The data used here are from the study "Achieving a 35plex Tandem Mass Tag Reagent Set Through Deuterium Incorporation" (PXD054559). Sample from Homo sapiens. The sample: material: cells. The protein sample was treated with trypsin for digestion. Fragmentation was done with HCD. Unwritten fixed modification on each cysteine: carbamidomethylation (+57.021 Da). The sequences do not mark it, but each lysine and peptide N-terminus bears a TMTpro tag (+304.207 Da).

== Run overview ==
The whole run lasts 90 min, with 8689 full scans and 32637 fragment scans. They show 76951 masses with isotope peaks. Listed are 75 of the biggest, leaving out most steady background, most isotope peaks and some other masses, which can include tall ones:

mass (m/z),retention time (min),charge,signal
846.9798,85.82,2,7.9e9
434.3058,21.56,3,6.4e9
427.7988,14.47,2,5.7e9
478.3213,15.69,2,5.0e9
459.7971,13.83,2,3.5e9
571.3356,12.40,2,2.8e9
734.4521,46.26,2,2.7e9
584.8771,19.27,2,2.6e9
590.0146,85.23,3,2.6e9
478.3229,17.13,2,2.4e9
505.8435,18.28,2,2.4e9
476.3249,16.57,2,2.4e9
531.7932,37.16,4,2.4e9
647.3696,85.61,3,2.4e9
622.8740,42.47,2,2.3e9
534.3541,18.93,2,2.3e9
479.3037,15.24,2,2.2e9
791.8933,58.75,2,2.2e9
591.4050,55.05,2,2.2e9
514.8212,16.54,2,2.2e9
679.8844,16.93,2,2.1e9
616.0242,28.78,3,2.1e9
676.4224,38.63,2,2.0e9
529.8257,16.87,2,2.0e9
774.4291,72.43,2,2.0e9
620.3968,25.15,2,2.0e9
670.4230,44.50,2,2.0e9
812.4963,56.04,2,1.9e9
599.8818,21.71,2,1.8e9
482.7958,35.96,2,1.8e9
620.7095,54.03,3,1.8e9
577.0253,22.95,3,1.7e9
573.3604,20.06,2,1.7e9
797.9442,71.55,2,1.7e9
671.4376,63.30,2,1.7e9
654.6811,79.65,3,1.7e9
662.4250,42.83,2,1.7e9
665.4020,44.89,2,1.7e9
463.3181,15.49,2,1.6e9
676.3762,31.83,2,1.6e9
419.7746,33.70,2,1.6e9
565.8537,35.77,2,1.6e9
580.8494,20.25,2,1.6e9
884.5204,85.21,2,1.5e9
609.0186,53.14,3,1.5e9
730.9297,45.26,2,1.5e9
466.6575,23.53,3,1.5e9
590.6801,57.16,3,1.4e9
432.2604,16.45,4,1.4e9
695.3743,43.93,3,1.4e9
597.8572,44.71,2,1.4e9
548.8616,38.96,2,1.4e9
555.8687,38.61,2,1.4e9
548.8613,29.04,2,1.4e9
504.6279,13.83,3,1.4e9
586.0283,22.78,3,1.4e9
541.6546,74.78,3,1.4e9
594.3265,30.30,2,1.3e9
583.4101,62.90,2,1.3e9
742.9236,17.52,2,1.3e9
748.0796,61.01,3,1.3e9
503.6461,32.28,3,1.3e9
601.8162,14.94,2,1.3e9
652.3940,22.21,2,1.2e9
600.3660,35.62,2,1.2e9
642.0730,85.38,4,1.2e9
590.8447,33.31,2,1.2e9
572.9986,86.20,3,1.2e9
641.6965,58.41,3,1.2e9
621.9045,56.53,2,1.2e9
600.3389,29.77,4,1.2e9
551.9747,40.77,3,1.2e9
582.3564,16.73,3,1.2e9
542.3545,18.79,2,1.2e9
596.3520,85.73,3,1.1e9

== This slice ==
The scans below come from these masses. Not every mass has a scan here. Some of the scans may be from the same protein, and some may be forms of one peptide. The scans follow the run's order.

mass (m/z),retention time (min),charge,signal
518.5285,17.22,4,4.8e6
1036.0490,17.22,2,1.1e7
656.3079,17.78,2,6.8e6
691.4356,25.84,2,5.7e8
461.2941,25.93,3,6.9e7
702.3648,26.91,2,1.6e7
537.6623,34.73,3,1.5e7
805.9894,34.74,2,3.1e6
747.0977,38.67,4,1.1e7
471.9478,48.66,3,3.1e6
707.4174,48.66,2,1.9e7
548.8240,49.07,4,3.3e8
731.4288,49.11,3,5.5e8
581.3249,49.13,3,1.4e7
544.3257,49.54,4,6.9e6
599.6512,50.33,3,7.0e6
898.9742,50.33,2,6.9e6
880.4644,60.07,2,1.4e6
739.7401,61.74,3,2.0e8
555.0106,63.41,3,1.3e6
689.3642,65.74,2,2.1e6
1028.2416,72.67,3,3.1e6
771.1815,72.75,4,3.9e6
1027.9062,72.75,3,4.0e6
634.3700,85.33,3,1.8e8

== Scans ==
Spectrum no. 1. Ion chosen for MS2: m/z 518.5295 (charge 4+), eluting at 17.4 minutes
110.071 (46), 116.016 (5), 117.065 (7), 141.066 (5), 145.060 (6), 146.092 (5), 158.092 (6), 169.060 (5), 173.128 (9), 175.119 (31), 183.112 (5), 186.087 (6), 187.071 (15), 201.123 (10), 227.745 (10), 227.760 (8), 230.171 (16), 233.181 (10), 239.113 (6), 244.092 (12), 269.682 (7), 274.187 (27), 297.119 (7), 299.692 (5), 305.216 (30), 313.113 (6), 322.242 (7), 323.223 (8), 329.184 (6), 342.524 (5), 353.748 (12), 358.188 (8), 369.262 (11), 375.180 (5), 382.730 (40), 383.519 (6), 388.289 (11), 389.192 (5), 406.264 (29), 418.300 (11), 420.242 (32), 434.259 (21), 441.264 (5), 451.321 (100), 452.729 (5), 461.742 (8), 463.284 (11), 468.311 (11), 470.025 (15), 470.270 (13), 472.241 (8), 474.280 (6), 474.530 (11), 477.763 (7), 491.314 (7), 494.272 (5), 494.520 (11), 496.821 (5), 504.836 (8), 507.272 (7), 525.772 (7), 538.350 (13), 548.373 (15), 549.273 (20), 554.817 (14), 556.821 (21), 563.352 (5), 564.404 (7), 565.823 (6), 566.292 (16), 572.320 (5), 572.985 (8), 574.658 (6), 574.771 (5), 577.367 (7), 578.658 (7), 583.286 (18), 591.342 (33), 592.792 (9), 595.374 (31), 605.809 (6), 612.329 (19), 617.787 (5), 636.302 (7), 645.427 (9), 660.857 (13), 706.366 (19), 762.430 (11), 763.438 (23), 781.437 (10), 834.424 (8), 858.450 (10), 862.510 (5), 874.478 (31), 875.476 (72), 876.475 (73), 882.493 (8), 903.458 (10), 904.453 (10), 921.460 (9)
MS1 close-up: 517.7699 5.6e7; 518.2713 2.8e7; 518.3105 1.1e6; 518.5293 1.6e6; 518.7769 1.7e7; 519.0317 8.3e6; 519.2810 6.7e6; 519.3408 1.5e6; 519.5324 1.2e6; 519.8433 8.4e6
Suggested sequence: TGGADQSLQQGEGSK, probability 99%
Source protein: Signal recognition particle 19 kDa protein (SRP19, P09132)
Ions assigned:
  186.087 internal-GGA
  244.092 internal-GAD
  269.682 y2^2+
  305.216 cleaved tag
  329.184 internal-QSL
  406.264 b1
  451.321 y1
  463.284 b2
  538.350 y2
  577.367 y3-H2O
  591.342 b4
  595.374 y3
  706.366 b5
  781.437 y5
  834.424 b6
  903.458 b7-H2O
  904.453 b7-H2O isotope
  921.460 b7

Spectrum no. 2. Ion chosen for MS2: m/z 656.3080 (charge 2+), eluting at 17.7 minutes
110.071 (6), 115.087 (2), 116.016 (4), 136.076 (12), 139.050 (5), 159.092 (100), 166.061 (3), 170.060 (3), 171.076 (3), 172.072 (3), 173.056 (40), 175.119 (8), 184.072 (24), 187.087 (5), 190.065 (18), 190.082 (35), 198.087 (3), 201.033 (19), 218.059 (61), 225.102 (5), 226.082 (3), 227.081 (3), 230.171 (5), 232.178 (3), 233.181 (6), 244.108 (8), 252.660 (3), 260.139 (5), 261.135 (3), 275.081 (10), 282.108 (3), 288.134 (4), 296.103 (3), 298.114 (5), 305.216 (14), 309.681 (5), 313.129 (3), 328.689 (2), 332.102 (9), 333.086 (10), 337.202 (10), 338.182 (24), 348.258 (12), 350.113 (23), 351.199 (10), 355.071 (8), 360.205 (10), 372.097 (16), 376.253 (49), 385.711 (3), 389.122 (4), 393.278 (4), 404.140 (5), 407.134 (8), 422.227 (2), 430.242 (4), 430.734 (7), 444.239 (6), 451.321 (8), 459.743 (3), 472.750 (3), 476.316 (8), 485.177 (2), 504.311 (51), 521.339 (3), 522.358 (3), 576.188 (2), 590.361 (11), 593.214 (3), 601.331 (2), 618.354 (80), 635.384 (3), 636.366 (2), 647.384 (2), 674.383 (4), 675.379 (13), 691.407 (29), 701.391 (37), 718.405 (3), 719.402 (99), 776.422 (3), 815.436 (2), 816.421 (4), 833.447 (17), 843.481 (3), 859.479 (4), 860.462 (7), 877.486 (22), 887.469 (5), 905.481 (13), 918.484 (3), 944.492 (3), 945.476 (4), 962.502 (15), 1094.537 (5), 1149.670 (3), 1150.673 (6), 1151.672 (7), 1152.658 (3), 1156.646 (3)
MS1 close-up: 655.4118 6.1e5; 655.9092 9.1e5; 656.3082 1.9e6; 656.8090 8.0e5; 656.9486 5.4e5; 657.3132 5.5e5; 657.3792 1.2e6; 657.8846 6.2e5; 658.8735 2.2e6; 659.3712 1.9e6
Suggested sequence: AQNTWGCGN, probability 99%
Source protein: Prelamin-A/C (LMNA, P02545)
Ions assigned:
  159.092 immonium W
  172.072 y2-H2O
  173.056 y2-NH3
  190.065 internal-GC-CO
  190.082 y2
  218.059 internal-GC
  244.108 internal-WG
  260.139 internal-TW-CO
  275.081 internal-GCG
  288.134 internal-TW
  305.216 cleaved tag
  332.102 y3-H2O
  333.086 y3-NH3
  348.258 a1
  350.113 y3
  376.253 b1
  389.122 y4-H2O
  404.140 internal-WGC
  407.134 y4
  476.316 a2
  504.311 b2
  576.188 y5-NH3
  590.361 a3
  593.214 y5
  601.331 b3-NH3
  618.354 b3
  691.407 a4
  701.391 b4-H2O
  719.402 b4
  877.486 a5
  887.469 b5-H2O
  905.481 b5
  944.492 b6-H2O
  945.476 b6-NH3
  962.502 b6

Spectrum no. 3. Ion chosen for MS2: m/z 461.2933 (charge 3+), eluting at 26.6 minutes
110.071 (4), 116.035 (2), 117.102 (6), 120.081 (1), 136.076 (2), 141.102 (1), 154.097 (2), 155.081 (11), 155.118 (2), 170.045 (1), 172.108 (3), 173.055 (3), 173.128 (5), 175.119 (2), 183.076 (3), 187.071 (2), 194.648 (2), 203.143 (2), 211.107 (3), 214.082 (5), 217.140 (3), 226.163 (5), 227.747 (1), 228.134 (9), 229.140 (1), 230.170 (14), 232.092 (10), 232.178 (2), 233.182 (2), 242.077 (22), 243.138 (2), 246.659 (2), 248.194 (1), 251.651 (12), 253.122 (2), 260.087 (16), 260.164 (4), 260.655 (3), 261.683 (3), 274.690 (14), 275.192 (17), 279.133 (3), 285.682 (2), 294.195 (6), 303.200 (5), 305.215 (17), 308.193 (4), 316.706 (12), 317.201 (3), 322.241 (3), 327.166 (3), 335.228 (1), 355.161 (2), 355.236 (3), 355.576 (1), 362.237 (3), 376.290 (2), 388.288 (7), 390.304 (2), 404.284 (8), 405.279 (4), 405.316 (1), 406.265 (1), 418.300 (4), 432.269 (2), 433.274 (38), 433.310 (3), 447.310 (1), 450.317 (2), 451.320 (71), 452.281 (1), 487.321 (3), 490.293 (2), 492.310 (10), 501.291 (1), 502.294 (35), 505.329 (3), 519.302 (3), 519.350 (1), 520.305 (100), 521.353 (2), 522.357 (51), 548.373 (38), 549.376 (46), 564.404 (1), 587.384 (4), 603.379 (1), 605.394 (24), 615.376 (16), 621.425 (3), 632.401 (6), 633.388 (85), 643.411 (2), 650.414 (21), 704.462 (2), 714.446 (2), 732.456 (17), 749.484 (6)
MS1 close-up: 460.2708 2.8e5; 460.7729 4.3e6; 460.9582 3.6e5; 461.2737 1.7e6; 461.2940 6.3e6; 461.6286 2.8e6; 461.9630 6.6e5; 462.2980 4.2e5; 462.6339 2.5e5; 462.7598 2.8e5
Suggested sequence: QSIVQAK, probability 99%
Source protein: E3 ubiquitin-protein ligase listerin (LTN1, O94822)
Ions assigned:
  226.163 y1^2+
  228.134 internal-VQ
  261.683 y2^2+
  305.215 cleaved tag
  317.201 y3-NH3^2+
  405.279 a1
  433.274 b1
  433.310 y1-H2O
  451.320 y1
  492.310 a2
  502.294 b2-H2O
  505.329 y2-NH3
  520.305 b2
  522.357 y2
  605.394 a3
  615.376 b3-H2O
  632.401 y3-H2O
  633.388 b3
  650.414 y3
  704.462 a4
  714.446 b4-H2O
  732.456 b4
  749.484 y4

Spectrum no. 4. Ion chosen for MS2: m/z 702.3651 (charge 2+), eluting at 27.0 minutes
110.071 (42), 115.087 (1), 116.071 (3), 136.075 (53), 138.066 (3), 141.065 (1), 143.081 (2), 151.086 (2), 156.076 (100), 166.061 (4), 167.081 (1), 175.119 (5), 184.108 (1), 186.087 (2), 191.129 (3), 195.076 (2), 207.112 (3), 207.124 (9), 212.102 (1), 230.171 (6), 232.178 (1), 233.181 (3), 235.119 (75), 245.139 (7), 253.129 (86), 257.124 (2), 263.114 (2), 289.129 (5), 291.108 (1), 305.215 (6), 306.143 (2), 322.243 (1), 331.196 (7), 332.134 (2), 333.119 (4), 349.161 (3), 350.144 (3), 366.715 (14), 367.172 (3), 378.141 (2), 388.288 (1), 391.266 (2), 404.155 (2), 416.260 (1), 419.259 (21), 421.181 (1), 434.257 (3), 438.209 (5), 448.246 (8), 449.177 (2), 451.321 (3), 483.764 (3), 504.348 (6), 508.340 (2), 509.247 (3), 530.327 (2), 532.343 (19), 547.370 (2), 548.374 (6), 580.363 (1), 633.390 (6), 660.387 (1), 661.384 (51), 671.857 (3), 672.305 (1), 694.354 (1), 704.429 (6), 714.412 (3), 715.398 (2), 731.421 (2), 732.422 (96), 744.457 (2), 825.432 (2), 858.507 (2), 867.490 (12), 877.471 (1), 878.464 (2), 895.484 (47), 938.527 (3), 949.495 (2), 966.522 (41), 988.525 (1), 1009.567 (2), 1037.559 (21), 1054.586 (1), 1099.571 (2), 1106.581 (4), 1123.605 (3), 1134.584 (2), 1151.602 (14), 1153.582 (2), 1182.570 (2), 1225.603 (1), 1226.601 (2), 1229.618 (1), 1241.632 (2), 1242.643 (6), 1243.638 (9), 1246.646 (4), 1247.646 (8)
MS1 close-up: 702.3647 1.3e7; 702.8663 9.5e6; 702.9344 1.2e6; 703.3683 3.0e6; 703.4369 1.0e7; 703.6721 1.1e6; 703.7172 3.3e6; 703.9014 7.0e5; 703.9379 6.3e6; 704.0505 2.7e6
Suggested sequence: NLEAYAANPH, probability 99%
Source protein: Suppressor of SWI4 1 homolog (PPAN, Q9NQ55)
Ions assigned:
  110.071 immonium H
  115.087 internal-AA-CO
  136.075 immonium Y
  138.066 y1-H2O
  143.081 internal-AA
  156.076 y1
  184.108 internal-NP-CO
  186.087 internal-AN
  212.102 internal-NP
  235.119 y2-H2O
  253.129 y2
  257.124 internal-AAN
  305.215 cleaved tag
  306.143 internal-AYA
  349.161 y3-H2O
  350.144 y3-NH3
  367.172 y3
  391.266 a1
  419.259 b1
  421.181 y4-NH3
  438.209 y4
  504.348 a2
  509.247 y5
  532.343 b2
  633.390 a3
  661.384 b3
  672.305 y6
  704.429 a4
  714.412 b4-H2O
  715.398 b4-NH3
  732.422 b4
  867.490 a5
  877.471 b5-H2O
  878.464 b5-NH3
  895.484 b5
  938.527 a6
  949.495 b6-NH3
  966.522 b6
  1009.567 a7
  1037.559 b7
  1123.605 a8
  1134.584 b8-NH3
  1151.602 b8

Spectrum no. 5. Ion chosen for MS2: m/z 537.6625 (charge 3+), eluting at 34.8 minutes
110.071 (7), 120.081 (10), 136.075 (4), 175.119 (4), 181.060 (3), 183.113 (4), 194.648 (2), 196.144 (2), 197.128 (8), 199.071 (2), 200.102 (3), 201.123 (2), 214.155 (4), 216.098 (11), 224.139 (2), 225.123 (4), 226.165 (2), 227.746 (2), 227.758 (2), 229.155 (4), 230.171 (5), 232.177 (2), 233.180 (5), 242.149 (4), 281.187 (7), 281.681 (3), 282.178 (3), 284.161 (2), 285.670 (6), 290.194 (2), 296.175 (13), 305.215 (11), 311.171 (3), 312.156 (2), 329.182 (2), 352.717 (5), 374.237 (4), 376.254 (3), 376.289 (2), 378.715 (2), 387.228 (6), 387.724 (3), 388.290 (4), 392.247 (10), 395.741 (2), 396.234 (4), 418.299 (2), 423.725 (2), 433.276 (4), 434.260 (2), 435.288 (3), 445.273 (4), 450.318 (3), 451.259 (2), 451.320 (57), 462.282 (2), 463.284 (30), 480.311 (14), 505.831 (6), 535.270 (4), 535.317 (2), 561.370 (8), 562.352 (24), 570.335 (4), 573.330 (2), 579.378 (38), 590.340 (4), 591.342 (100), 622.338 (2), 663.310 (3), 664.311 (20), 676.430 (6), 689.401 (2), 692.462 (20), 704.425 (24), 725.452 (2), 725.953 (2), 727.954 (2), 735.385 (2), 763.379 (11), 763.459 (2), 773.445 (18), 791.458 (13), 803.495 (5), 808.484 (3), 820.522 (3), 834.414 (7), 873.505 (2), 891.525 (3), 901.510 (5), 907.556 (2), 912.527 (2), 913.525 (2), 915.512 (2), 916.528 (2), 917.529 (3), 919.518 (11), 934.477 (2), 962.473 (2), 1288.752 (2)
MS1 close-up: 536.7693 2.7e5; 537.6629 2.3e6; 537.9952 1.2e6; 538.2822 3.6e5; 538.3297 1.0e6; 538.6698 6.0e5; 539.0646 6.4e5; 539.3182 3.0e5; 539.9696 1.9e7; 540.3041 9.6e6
Suggested sequence: SAQLSQLQK, probability 99%
Source protein: Prelamin-A/C (LMNA, P02545)
Ions assigned:
  183.113 internal-LS-H2O
  200.102 internal-AQ
  201.123 internal-LS
  214.155 internal-QL-CO
  216.098 internal-SQ
  226.165 y1^2+
  242.149 internal-QL
  281.681 y2-NH3^2+
  290.194 y2^2+
  305.215 cleaved tag
  311.171 internal-QLS-H2O
  329.182 internal-QLS
  392.247 b1
  435.288 a2
  445.273 b2-H2O
  451.320 y1
  463.284 b2
  561.370 y2-H2O
  562.352 y2-NH3
  573.330 b3-H2O
  579.378 y2
  591.342 b3
  676.430 a4
  692.462 y3
  704.425 b4
  763.459 a5
  773.445 b5-H2O
  791.458 b5
  803.495 y4-NH3
  820.522 y4
  891.525 a6
  901.510 b6-H2O
  907.556 y5
  919.518 b6

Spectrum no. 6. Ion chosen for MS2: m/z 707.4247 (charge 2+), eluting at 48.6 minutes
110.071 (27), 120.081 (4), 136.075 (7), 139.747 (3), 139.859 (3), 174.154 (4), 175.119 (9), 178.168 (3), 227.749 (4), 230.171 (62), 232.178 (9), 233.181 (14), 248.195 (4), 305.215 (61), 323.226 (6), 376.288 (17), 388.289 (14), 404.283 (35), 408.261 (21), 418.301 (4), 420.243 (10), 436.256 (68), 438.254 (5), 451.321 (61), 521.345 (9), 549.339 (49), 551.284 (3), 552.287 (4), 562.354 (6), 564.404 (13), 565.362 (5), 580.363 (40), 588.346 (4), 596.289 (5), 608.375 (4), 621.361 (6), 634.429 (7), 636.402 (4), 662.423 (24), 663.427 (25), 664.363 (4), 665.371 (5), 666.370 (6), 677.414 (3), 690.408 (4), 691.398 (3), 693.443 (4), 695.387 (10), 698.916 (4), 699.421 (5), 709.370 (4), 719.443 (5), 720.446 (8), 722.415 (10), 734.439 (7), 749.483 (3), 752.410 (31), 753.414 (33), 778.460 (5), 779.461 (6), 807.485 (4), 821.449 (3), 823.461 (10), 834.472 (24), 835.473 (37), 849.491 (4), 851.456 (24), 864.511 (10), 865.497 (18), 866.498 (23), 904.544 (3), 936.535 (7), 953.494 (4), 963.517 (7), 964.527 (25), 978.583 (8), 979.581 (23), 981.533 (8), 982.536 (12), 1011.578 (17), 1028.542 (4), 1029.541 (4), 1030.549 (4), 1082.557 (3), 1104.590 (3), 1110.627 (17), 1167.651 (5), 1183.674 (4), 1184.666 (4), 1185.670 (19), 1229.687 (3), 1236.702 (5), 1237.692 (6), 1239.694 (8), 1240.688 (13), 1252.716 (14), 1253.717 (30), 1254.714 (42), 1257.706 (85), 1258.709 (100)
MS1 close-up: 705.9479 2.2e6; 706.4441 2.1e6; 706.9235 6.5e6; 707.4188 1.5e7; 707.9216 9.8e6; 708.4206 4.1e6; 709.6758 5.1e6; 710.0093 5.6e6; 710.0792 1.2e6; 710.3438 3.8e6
Suggested sequence: MLLGDEK, probability 90%
Source protein: E3 ubiquitin-protein ligase listerin (LTN1, O94822)
Ions assigned:
  305.215 cleaved tag
  408.261 a1
  436.256 b1
  451.321 y1
  521.345 a2
  549.339 b2
  562.354 y2-H2O
  580.363 y2
  634.429 a3
  662.423 b3
  695.387 y3
  719.443 b4
  752.410 y4
  834.472 b5
  865.497 y5
  963.517 b6
  978.583 y6

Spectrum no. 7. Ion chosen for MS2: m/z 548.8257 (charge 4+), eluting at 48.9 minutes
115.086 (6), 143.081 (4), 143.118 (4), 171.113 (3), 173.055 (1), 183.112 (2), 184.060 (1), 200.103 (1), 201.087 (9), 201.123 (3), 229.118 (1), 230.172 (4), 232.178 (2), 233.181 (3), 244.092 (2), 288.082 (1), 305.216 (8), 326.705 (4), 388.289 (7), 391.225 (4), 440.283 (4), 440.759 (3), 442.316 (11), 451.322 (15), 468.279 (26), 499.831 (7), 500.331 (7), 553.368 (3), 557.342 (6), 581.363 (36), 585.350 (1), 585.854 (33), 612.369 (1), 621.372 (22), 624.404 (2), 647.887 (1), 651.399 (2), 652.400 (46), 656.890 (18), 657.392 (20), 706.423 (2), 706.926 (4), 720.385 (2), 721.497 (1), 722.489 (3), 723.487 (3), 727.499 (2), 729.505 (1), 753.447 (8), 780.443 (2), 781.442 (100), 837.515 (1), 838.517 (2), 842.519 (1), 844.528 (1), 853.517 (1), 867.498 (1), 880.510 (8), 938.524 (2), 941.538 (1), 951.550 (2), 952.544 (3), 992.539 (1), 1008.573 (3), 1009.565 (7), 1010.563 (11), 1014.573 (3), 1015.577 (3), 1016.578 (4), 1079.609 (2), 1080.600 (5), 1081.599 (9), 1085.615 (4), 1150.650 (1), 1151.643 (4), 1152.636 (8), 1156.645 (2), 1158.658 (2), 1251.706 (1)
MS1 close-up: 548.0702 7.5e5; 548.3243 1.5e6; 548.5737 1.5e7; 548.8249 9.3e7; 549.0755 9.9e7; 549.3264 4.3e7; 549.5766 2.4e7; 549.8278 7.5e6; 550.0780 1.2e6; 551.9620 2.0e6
Suggested sequence: YLAEVAAGDDKK, probability 99%
Source protein: 14-3-3 protein zeta/delta (YWHAZ, P63104)
Ions assigned:
  115.086 internal-AA-CO
  143.081 internal-AA
  143.118 internal-VA-CO
  171.113 internal-VA
  173.055 internal-GD
  200.103 internal-AAG
  201.087 internal-AE
  201.123 internal-EV-CO
  229.118 internal-EV
  244.092 internal-AGD
  288.082 internal-GDD
  305.216 cleaved tag
  440.283 a1
  442.316 y2^2+
  451.322 y1
  468.279 b1
  499.831 y3^2+
  500.331 y3^2+ isotope
  553.368 a2
  557.342 y4^2+
  581.363 b2
  585.854 y5^2+
  612.369 y6-H2O^2+
  621.372 y6^2+
  624.404 a3
  647.887 y7-H2O^2+
  652.400 b3
  656.890 y7^2+
  657.392 y7^2+ isotope
  706.423 y8^2+
  706.926 y8^2+ isotope
  720.385 internal-GDDK
  753.447 a4
  781.442 b4
  880.510 b5
  951.550 b6
  1079.609 b8

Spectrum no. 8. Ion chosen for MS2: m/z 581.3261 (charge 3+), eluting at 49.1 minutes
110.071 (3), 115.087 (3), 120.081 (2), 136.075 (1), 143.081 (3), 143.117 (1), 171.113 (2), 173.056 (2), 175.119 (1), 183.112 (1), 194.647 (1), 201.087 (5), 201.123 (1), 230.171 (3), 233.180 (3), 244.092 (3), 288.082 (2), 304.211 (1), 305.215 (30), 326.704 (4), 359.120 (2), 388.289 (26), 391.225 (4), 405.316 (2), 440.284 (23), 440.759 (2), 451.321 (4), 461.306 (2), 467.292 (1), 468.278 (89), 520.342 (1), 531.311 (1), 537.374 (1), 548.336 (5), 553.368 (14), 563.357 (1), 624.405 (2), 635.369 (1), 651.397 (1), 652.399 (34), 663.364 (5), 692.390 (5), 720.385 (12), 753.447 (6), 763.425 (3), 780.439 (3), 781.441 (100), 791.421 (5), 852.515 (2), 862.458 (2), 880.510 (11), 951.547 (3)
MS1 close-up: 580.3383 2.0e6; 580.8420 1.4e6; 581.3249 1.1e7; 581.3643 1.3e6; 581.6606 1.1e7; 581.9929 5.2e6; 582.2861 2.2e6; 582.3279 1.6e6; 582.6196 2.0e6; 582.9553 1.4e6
Compared with scan 7, the neutral mass is about 450.32 Da lighter. Shared peaks include that scan's b1, b3, b4, b5, b6 and y1.
Suggested sequence: YLAEVAAGDD[Dehydrated]K, probability 90%
Source protein: 14-3-3 protein zeta/delta (YWHAZ, P63104)
Ions assigned:
  115.087 internal-AA-CO
  136.075 immonium Y
  143.081 internal-AA
  143.117 internal-VA-CO
  171.113 internal-VA
  173.056 internal-GD
  201.087 internal-AE
  244.092 internal-AGD
  305.215 cleaved tag
  440.284 a1
  451.321 y1
  468.278 b1
  531.311 y2-NH3
  548.336 y2
  553.368 a2
  624.405 a3
  652.399 b3
  663.364 y3
  720.385 y4
  753.447 a4
  763.425 b4-H2O
  781.441 b4
  791.421 y5
  852.515 a5
  862.458 y6
  880.510 b5
  951.547 b6

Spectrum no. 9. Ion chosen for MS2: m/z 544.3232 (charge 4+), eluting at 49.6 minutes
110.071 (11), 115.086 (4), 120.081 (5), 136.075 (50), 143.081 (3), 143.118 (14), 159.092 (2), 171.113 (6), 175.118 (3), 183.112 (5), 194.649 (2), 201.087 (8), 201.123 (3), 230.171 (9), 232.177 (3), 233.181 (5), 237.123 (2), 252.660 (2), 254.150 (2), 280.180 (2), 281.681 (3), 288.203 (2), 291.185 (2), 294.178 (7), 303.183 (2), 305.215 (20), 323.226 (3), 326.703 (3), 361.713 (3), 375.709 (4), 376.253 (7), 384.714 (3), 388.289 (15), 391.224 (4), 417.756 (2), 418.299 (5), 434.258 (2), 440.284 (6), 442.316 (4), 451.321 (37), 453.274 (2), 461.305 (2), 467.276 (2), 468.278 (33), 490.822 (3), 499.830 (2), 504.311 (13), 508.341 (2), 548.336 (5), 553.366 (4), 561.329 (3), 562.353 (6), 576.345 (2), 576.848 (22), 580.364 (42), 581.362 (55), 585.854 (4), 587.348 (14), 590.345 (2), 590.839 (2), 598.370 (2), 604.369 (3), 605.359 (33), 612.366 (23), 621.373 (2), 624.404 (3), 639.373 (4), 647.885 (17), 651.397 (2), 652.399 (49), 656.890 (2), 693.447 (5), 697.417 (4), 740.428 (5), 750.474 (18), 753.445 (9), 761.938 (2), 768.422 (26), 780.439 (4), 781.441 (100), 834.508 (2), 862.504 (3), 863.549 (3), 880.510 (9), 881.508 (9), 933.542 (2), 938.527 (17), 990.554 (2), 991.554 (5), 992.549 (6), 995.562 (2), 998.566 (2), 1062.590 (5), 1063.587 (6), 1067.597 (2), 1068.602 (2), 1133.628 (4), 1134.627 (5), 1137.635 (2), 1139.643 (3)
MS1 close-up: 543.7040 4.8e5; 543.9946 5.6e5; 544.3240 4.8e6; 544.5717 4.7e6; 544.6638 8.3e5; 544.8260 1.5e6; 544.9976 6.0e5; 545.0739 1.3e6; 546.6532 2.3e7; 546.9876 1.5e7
Suggested sequence: none found

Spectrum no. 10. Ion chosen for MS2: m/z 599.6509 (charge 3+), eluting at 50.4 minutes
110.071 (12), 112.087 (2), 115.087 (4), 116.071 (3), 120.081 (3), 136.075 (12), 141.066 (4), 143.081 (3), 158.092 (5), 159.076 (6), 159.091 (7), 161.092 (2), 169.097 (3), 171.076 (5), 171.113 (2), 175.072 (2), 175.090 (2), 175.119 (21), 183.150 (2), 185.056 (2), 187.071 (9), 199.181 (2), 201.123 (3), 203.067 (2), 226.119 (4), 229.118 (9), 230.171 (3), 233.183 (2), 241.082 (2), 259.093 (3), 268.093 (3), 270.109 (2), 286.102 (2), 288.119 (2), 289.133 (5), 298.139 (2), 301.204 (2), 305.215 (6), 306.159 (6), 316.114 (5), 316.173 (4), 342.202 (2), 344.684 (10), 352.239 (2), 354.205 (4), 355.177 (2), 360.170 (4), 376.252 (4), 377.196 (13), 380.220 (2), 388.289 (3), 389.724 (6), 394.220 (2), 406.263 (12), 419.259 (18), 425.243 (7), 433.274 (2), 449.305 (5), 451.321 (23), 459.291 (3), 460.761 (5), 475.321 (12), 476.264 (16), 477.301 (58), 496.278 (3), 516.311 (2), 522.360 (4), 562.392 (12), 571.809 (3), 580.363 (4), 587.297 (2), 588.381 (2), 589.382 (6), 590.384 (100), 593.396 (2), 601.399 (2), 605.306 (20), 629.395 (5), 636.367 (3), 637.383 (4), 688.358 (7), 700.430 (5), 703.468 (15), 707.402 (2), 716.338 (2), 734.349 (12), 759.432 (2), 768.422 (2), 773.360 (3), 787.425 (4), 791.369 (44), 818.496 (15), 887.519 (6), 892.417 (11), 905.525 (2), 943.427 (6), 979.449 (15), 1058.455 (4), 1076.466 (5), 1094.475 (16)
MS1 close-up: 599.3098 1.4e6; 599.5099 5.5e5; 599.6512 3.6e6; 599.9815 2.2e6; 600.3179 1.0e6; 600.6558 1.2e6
Suggested sequence: TALIN[Deamidated]STGEEVAMR, probability 99%
Source protein: Prelamin-A/C (LMNA, P02545)
Ions assigned:
  112.087 immonium R-NH3
  141.066 internal-TG-H2O
  158.092 y1-NH3
  159.076 internal-TG
  171.113 internal-VA
  175.072 internal-N[Deamidated]S-CO
  175.119 y1
  185.056 internal-N[Deamidated]S-H2O
  187.071 internal-GE
  201.123 internal-IN[Deamidated]-CO
  203.067 internal-N[Deamidated]S
  229.118 internal-IN[Deamidated]
  241.082 internal-EE-H2O
  259.093 internal-EE
  270.109 internal-TGE-H2O
  288.119 internal-TGE
  289.133 y2-NH3
  305.215 cleaved tag
  306.159 y2
  316.114 internal-GEE
  342.202 internal-LIN[Deamidated]
  360.170 y3-NH3
  377.196 y3
  406.263 b1
  449.305 a2
  459.291 b2-H2O
  476.264 y4
  477.301 b2
  562.392 a3
  587.297 y5-H2O
  590.384 b3
  605.306 y5
  703.468 b4
  716.338 y6-H2O
  734.349 y6
  773.360 y7-H2O
  791.369 y7
  818.496 b5
  887.519 b6-H2O
  892.417 y8
  905.525 b6
  979.449 y9
  1076.466 y10-H2O
  1094.475 y10

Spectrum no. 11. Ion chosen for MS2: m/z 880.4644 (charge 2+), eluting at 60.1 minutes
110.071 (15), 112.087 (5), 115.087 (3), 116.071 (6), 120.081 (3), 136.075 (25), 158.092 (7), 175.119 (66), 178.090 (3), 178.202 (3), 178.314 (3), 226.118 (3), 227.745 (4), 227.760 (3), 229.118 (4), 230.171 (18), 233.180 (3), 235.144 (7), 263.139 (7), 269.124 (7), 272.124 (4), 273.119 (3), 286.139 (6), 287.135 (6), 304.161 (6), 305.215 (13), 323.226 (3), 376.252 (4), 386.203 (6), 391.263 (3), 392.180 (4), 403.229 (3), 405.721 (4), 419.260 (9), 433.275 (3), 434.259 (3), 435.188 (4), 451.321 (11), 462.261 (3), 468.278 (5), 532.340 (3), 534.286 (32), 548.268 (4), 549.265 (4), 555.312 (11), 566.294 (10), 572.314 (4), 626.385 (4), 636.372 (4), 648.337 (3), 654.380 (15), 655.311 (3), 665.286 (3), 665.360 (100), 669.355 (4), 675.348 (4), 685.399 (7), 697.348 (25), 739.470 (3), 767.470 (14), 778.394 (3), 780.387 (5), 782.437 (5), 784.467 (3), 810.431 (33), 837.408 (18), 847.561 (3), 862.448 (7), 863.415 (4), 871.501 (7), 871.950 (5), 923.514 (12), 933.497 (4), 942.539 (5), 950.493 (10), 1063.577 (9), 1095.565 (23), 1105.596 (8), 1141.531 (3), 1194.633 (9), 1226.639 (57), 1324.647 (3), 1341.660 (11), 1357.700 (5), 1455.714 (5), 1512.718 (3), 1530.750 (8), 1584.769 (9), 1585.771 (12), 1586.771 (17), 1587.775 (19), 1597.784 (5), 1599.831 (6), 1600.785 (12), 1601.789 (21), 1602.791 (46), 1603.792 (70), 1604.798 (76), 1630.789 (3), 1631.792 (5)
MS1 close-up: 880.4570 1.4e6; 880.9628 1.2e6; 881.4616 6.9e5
Suggested sequence: NDYLIGDVYVER, probability 99%
Source protein: E3 ubiquitin-protein ligase listerin (LTN1, O94822)
Ions assigned:
  112.087 immonium R-NH3
  136.075 immonium Y
  158.092 y1-NH3
  175.119 y1
  229.118 internal-VE
  235.144 internal-VY-CO
  263.139 internal-VY
  272.124 internal-GDV
  286.139 internal-IGD
  287.135 y2-NH3
  304.161 y2
  305.215 cleaved tag
  386.203 y3-NH3
  391.263 a1
  392.180 internal-DYL
  403.229 y3
  419.260 b1
  435.188 internal-GDVY
  534.286 b2
  549.265 y4-NH3
  566.294 y4
  648.337 y5-NH3
  665.360 y5
  669.355 a3
  697.348 b3
  780.387 y6
  782.437 a4
  810.431 b4
  837.408 y7
  871.950 precursor-NH3^2+
  923.514 b5
  950.493 y8
  1063.577 y9
  1095.565 b7
  1194.633 b8
  1226.639 y10
  1324.647 y11-NH3
  1341.660 y11
  1357.700 b9

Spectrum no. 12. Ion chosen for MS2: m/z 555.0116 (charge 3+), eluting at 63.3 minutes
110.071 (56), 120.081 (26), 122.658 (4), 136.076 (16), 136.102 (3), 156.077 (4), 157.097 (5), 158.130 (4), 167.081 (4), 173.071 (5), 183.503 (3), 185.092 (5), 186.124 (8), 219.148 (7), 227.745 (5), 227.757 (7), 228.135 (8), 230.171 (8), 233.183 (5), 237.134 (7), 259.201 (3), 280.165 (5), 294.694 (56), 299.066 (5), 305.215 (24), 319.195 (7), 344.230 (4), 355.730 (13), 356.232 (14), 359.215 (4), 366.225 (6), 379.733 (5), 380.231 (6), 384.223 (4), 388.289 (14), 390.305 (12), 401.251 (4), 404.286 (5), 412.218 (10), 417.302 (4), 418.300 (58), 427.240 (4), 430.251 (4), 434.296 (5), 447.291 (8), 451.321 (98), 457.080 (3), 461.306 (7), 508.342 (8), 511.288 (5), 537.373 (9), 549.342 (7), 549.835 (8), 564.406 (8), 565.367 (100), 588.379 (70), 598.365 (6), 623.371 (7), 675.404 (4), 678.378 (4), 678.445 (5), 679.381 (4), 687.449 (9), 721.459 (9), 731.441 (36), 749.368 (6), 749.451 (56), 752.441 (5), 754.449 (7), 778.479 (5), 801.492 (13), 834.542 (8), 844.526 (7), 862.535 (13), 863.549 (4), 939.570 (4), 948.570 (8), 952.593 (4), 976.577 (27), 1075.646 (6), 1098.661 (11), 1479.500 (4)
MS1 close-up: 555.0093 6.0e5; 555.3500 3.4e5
Suggested sequence: LFPSINVHK, probability 99%
Source protein: Suppressor of SWI4 1 homolog (PPAN, Q9NQ55)
Ions assigned:
  110.071 immonium H
  120.081 immonium F
  157.097 internal-PS-CO
  167.081 internal-PS-H2O
  185.092 internal-PS
  228.135 internal-IN
  237.134 internal-VH
  294.694 y2^2+
  305.215 cleaved tag
  344.230 y3^2+
  390.305 a1
  401.251 y4^2+
  412.218 internal-PSIN
  418.300 b1
  434.296 y1-NH3
  451.321 y1
  511.288 internal-PSINV
  537.373 a2
  549.342 precursor-NH3^3+
  549.835 y7^2+
  565.367 b2
  588.379 y2
  623.371 y8^2+
  687.449 y3
  721.459 a4
  731.441 b4-H2O
  749.451 b4
  801.492 y4
  834.542 a5
  844.526 b5-H2O
  862.535 b5
  976.577 b6
  1075.646 b7
  1098.661 y7

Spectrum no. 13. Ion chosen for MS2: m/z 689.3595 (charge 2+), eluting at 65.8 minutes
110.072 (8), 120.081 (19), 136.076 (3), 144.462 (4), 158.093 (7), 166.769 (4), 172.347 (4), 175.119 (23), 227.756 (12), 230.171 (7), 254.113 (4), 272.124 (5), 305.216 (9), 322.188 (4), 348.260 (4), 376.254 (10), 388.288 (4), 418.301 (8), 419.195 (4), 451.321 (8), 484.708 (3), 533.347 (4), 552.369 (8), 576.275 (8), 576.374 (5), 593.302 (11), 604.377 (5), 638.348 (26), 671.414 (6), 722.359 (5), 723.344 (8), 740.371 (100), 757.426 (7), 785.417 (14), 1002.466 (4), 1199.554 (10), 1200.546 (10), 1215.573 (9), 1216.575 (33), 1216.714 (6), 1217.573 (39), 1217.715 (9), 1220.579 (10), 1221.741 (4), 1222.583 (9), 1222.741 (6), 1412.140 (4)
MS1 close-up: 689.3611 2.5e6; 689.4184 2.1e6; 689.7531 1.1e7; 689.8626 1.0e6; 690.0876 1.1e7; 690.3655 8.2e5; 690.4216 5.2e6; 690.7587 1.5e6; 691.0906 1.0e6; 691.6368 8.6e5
Suggested sequence: AFDFPSSFR, probability 95%
Source protein: Zinc finger protein 627 (ZNF627, Q7L945)
Ions assigned:
  120.081 immonium F
  158.093 y1-NH3
  175.119 y1
  254.113 internal-PSS-H2O
  272.124 internal-PSS
  305.216 cleaved tag
  322.188 y2
  348.260 a1
  376.254 b1
  419.195 y7-H2O^2+
  576.275 y5-NH3
  593.302 y5
  638.348 b3
  722.359 y6-H2O
  723.344 y6-NH3
  740.371 y6
  757.426 a4
  785.417 b4
  1002.466 y8

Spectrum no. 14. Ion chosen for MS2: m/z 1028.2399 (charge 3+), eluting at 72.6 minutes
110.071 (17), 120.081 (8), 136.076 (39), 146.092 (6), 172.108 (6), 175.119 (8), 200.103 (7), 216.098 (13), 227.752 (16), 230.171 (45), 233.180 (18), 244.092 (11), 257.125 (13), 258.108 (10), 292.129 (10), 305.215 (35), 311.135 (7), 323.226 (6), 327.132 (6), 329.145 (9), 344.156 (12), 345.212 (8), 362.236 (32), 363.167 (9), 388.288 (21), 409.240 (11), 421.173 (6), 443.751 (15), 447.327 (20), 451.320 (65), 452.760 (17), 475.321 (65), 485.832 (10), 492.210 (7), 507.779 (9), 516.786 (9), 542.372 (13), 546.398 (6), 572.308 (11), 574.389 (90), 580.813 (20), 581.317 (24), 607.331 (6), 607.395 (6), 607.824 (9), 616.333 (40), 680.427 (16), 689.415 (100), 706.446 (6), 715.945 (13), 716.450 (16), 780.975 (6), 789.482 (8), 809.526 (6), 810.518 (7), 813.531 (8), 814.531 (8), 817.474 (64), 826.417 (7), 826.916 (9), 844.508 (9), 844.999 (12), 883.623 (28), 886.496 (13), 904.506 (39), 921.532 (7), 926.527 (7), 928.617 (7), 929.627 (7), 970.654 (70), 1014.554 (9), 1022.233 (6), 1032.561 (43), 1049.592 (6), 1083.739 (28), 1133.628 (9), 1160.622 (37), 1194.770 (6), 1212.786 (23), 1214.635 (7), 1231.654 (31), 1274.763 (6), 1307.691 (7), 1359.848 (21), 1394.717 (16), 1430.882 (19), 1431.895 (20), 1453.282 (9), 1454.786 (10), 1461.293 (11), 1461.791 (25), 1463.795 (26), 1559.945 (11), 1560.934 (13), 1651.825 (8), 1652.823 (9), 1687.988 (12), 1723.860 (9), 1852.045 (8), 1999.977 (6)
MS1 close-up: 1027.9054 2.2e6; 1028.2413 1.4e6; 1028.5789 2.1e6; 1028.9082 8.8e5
Suggested sequence: GIVDQSQQAYQEAFEISKK isolated at M+1, probability 90%
Source protein: 14-3-3 protein zeta/delta (YWHAZ, P63104)
Ions assigned:
  120.081 immonium F
  136.076 immonium Y
  172.108 internal-QA-CO
  200.103 internal-QA
  216.098 internal-QS
  244.092 internal-DQ
  257.125 internal-QQ
  258.108 internal-QE
  292.129 internal-YQ
  305.215 cleaved tag
  311.135 internal-QEA-H2O
  329.145 internal-QEA
  344.156 internal-QSQ
  362.236 b1
  363.167 internal-QAY
  421.173 internal-YQE
  447.327 a2
  451.320 y1
  475.321 b2
  485.832 y3^2+
  492.210 internal-AYQE
  542.372 y4^2+
  546.398 a3
  574.389 b3
  680.427 y6^2+
  689.415 b4
  715.945 y7^2+
  716.450 y7^2+ isotope
  789.482 a5
  817.474 b5
  883.623 y2
  886.496 b6-H2O
  904.506 b6
  970.654 y3
  1014.554 b7-H2O
  1022.233 precursor-NH3^3+
  1032.561 b7
  1083.739 y4
  1160.622 b8
  1194.770 y5-H2O
  1212.786 y5
  1214.635 b9-NH3
  1231.654 b9
  1307.691 b18-NH3^2+
  1359.848 y6
  1394.717 b10
  1430.882 y7
  1431.895 y7 isotope
  1651.825 b12
  1652.823 b12 isotope
  1687.988 y9

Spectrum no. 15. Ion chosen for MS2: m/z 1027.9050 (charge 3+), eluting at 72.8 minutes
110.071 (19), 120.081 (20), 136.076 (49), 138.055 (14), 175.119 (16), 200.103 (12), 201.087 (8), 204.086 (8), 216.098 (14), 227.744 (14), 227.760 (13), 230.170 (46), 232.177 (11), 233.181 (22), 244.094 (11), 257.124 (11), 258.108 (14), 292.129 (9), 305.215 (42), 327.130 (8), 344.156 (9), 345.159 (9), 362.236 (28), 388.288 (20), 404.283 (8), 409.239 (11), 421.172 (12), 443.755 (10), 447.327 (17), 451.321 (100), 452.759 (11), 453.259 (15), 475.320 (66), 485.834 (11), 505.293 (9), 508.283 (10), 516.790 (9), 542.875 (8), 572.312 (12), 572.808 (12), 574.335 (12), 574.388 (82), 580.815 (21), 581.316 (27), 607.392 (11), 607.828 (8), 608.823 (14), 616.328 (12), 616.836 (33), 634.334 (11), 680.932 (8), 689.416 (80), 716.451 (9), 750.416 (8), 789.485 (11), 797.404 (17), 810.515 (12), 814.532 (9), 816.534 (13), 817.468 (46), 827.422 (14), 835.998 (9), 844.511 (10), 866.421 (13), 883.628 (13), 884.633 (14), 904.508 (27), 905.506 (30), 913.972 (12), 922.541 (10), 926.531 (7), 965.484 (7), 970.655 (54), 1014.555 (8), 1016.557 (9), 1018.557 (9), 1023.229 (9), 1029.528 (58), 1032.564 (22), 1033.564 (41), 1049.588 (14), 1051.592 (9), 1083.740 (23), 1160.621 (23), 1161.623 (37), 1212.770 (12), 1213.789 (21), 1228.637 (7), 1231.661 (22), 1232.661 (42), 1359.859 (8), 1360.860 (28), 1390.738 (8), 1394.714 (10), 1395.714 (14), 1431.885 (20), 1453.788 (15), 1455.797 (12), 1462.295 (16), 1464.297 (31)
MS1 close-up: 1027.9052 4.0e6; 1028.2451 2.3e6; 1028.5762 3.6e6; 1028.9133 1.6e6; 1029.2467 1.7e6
Suggested sequence: GIVDQSQQAYQEAFEISKK, probability 99%
Source protein: 14-3-3 protein zeta/delta (YWHAZ, P63104)
Ions assigned:
  120.081 immonium F
  136.076 immonium Y
  305.215 cleaved tag
  344.156 internal-QSQ
  362.236 b1
  421.172 internal-YQE
  447.327 a2
  451.321 y1
  475.320 b2
  485.834 y3^2+
  574.388 b3
  689.416 b4
  789.485 a5
  817.468 b5
  883.628 y2
  884.633 y2 isotope
  904.508 b6
  905.506 b6 isotope
  970.655 y3
  1014.555 b7-H2O
  1032.564 b7
  1083.740 y4
  1160.621 b8
  1231.661 b9
  1359.859 y6
  1394.714 b10
  1395.714 b10 isotope

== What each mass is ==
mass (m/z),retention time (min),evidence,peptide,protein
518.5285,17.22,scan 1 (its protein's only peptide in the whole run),TGGADQSLQQGEGSK,SRP19 (rests on one peptide)
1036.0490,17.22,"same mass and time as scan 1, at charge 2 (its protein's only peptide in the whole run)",TGGADQSLQQGEGSK,SRP19 (rests on one peptide)
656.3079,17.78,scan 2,AQNTWGCGN,LMNA
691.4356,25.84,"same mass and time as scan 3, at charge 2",QSIVQAK,LTN1
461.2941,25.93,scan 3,QSIVQAK,LTN1
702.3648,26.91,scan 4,NLEAYAANPH,PPAN
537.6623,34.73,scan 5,SAQLSQLQK,LMNA
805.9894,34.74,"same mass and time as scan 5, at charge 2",SAQLSQLQK,LMNA
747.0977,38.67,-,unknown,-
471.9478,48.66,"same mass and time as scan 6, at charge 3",MLLGDEK,LTN1
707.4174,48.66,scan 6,MLLGDEK,LTN1
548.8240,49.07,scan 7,YLAEVAAGDDKK,YWHAZ
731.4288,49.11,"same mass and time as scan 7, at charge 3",YLAEVAAGDDKK,YWHAZ
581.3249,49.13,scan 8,YLAEVAAGDD[Dehydrated]K,YWHAZ
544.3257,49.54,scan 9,unknown,-
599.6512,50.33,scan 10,TALIN[Deamidated]STGEEVAMR,LMNA
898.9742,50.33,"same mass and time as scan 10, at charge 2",TALIN[Deamidated]STGEEVAMR,LMNA
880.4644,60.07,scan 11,NDYLIGDVYVER,LTN1
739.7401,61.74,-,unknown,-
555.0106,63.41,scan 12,LFPSINVHK,PPAN
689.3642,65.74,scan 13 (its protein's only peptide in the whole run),AFDFPSSFR,ZNF627 (rests on one peptide)
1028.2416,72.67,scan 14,GIVDQSQQAYQEAFEISKK isolated at M+1,YWHAZ
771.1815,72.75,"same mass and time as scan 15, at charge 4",GIVDQSQQAYQEAFEISKK,YWHAZ
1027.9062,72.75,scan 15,GIVDQSQQAYQEAFEISKK,YWHAZ
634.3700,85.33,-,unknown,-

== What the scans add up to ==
- Scans 2, 5 and 10: 3 peptides of Prelamin-A/C (LMNA, P02545). These scans cover residues 303-311, 516-524 and 528-541 of its 664 residues.
- Scans 3, 6 and 11: 3 peptides of E3 ubiquitin-protein ligase listerin (LTN1, O94822). These scans cover residues 632-645 and 784-795 of its 1766 residues.
- Scans 4 and 12: 2 peptides of Suppressor of SWI4 1 homolog (PPAN, Q9NQ55). These scans cover residues 21-30 and 163-171 of its 473 residues.
- Scans 7, 8, 14 and 15: 3 peptides of 14-3-3 protein zeta/delta (YWHAZ, P63104). These scans cover residues 128-158 of its 245 residues.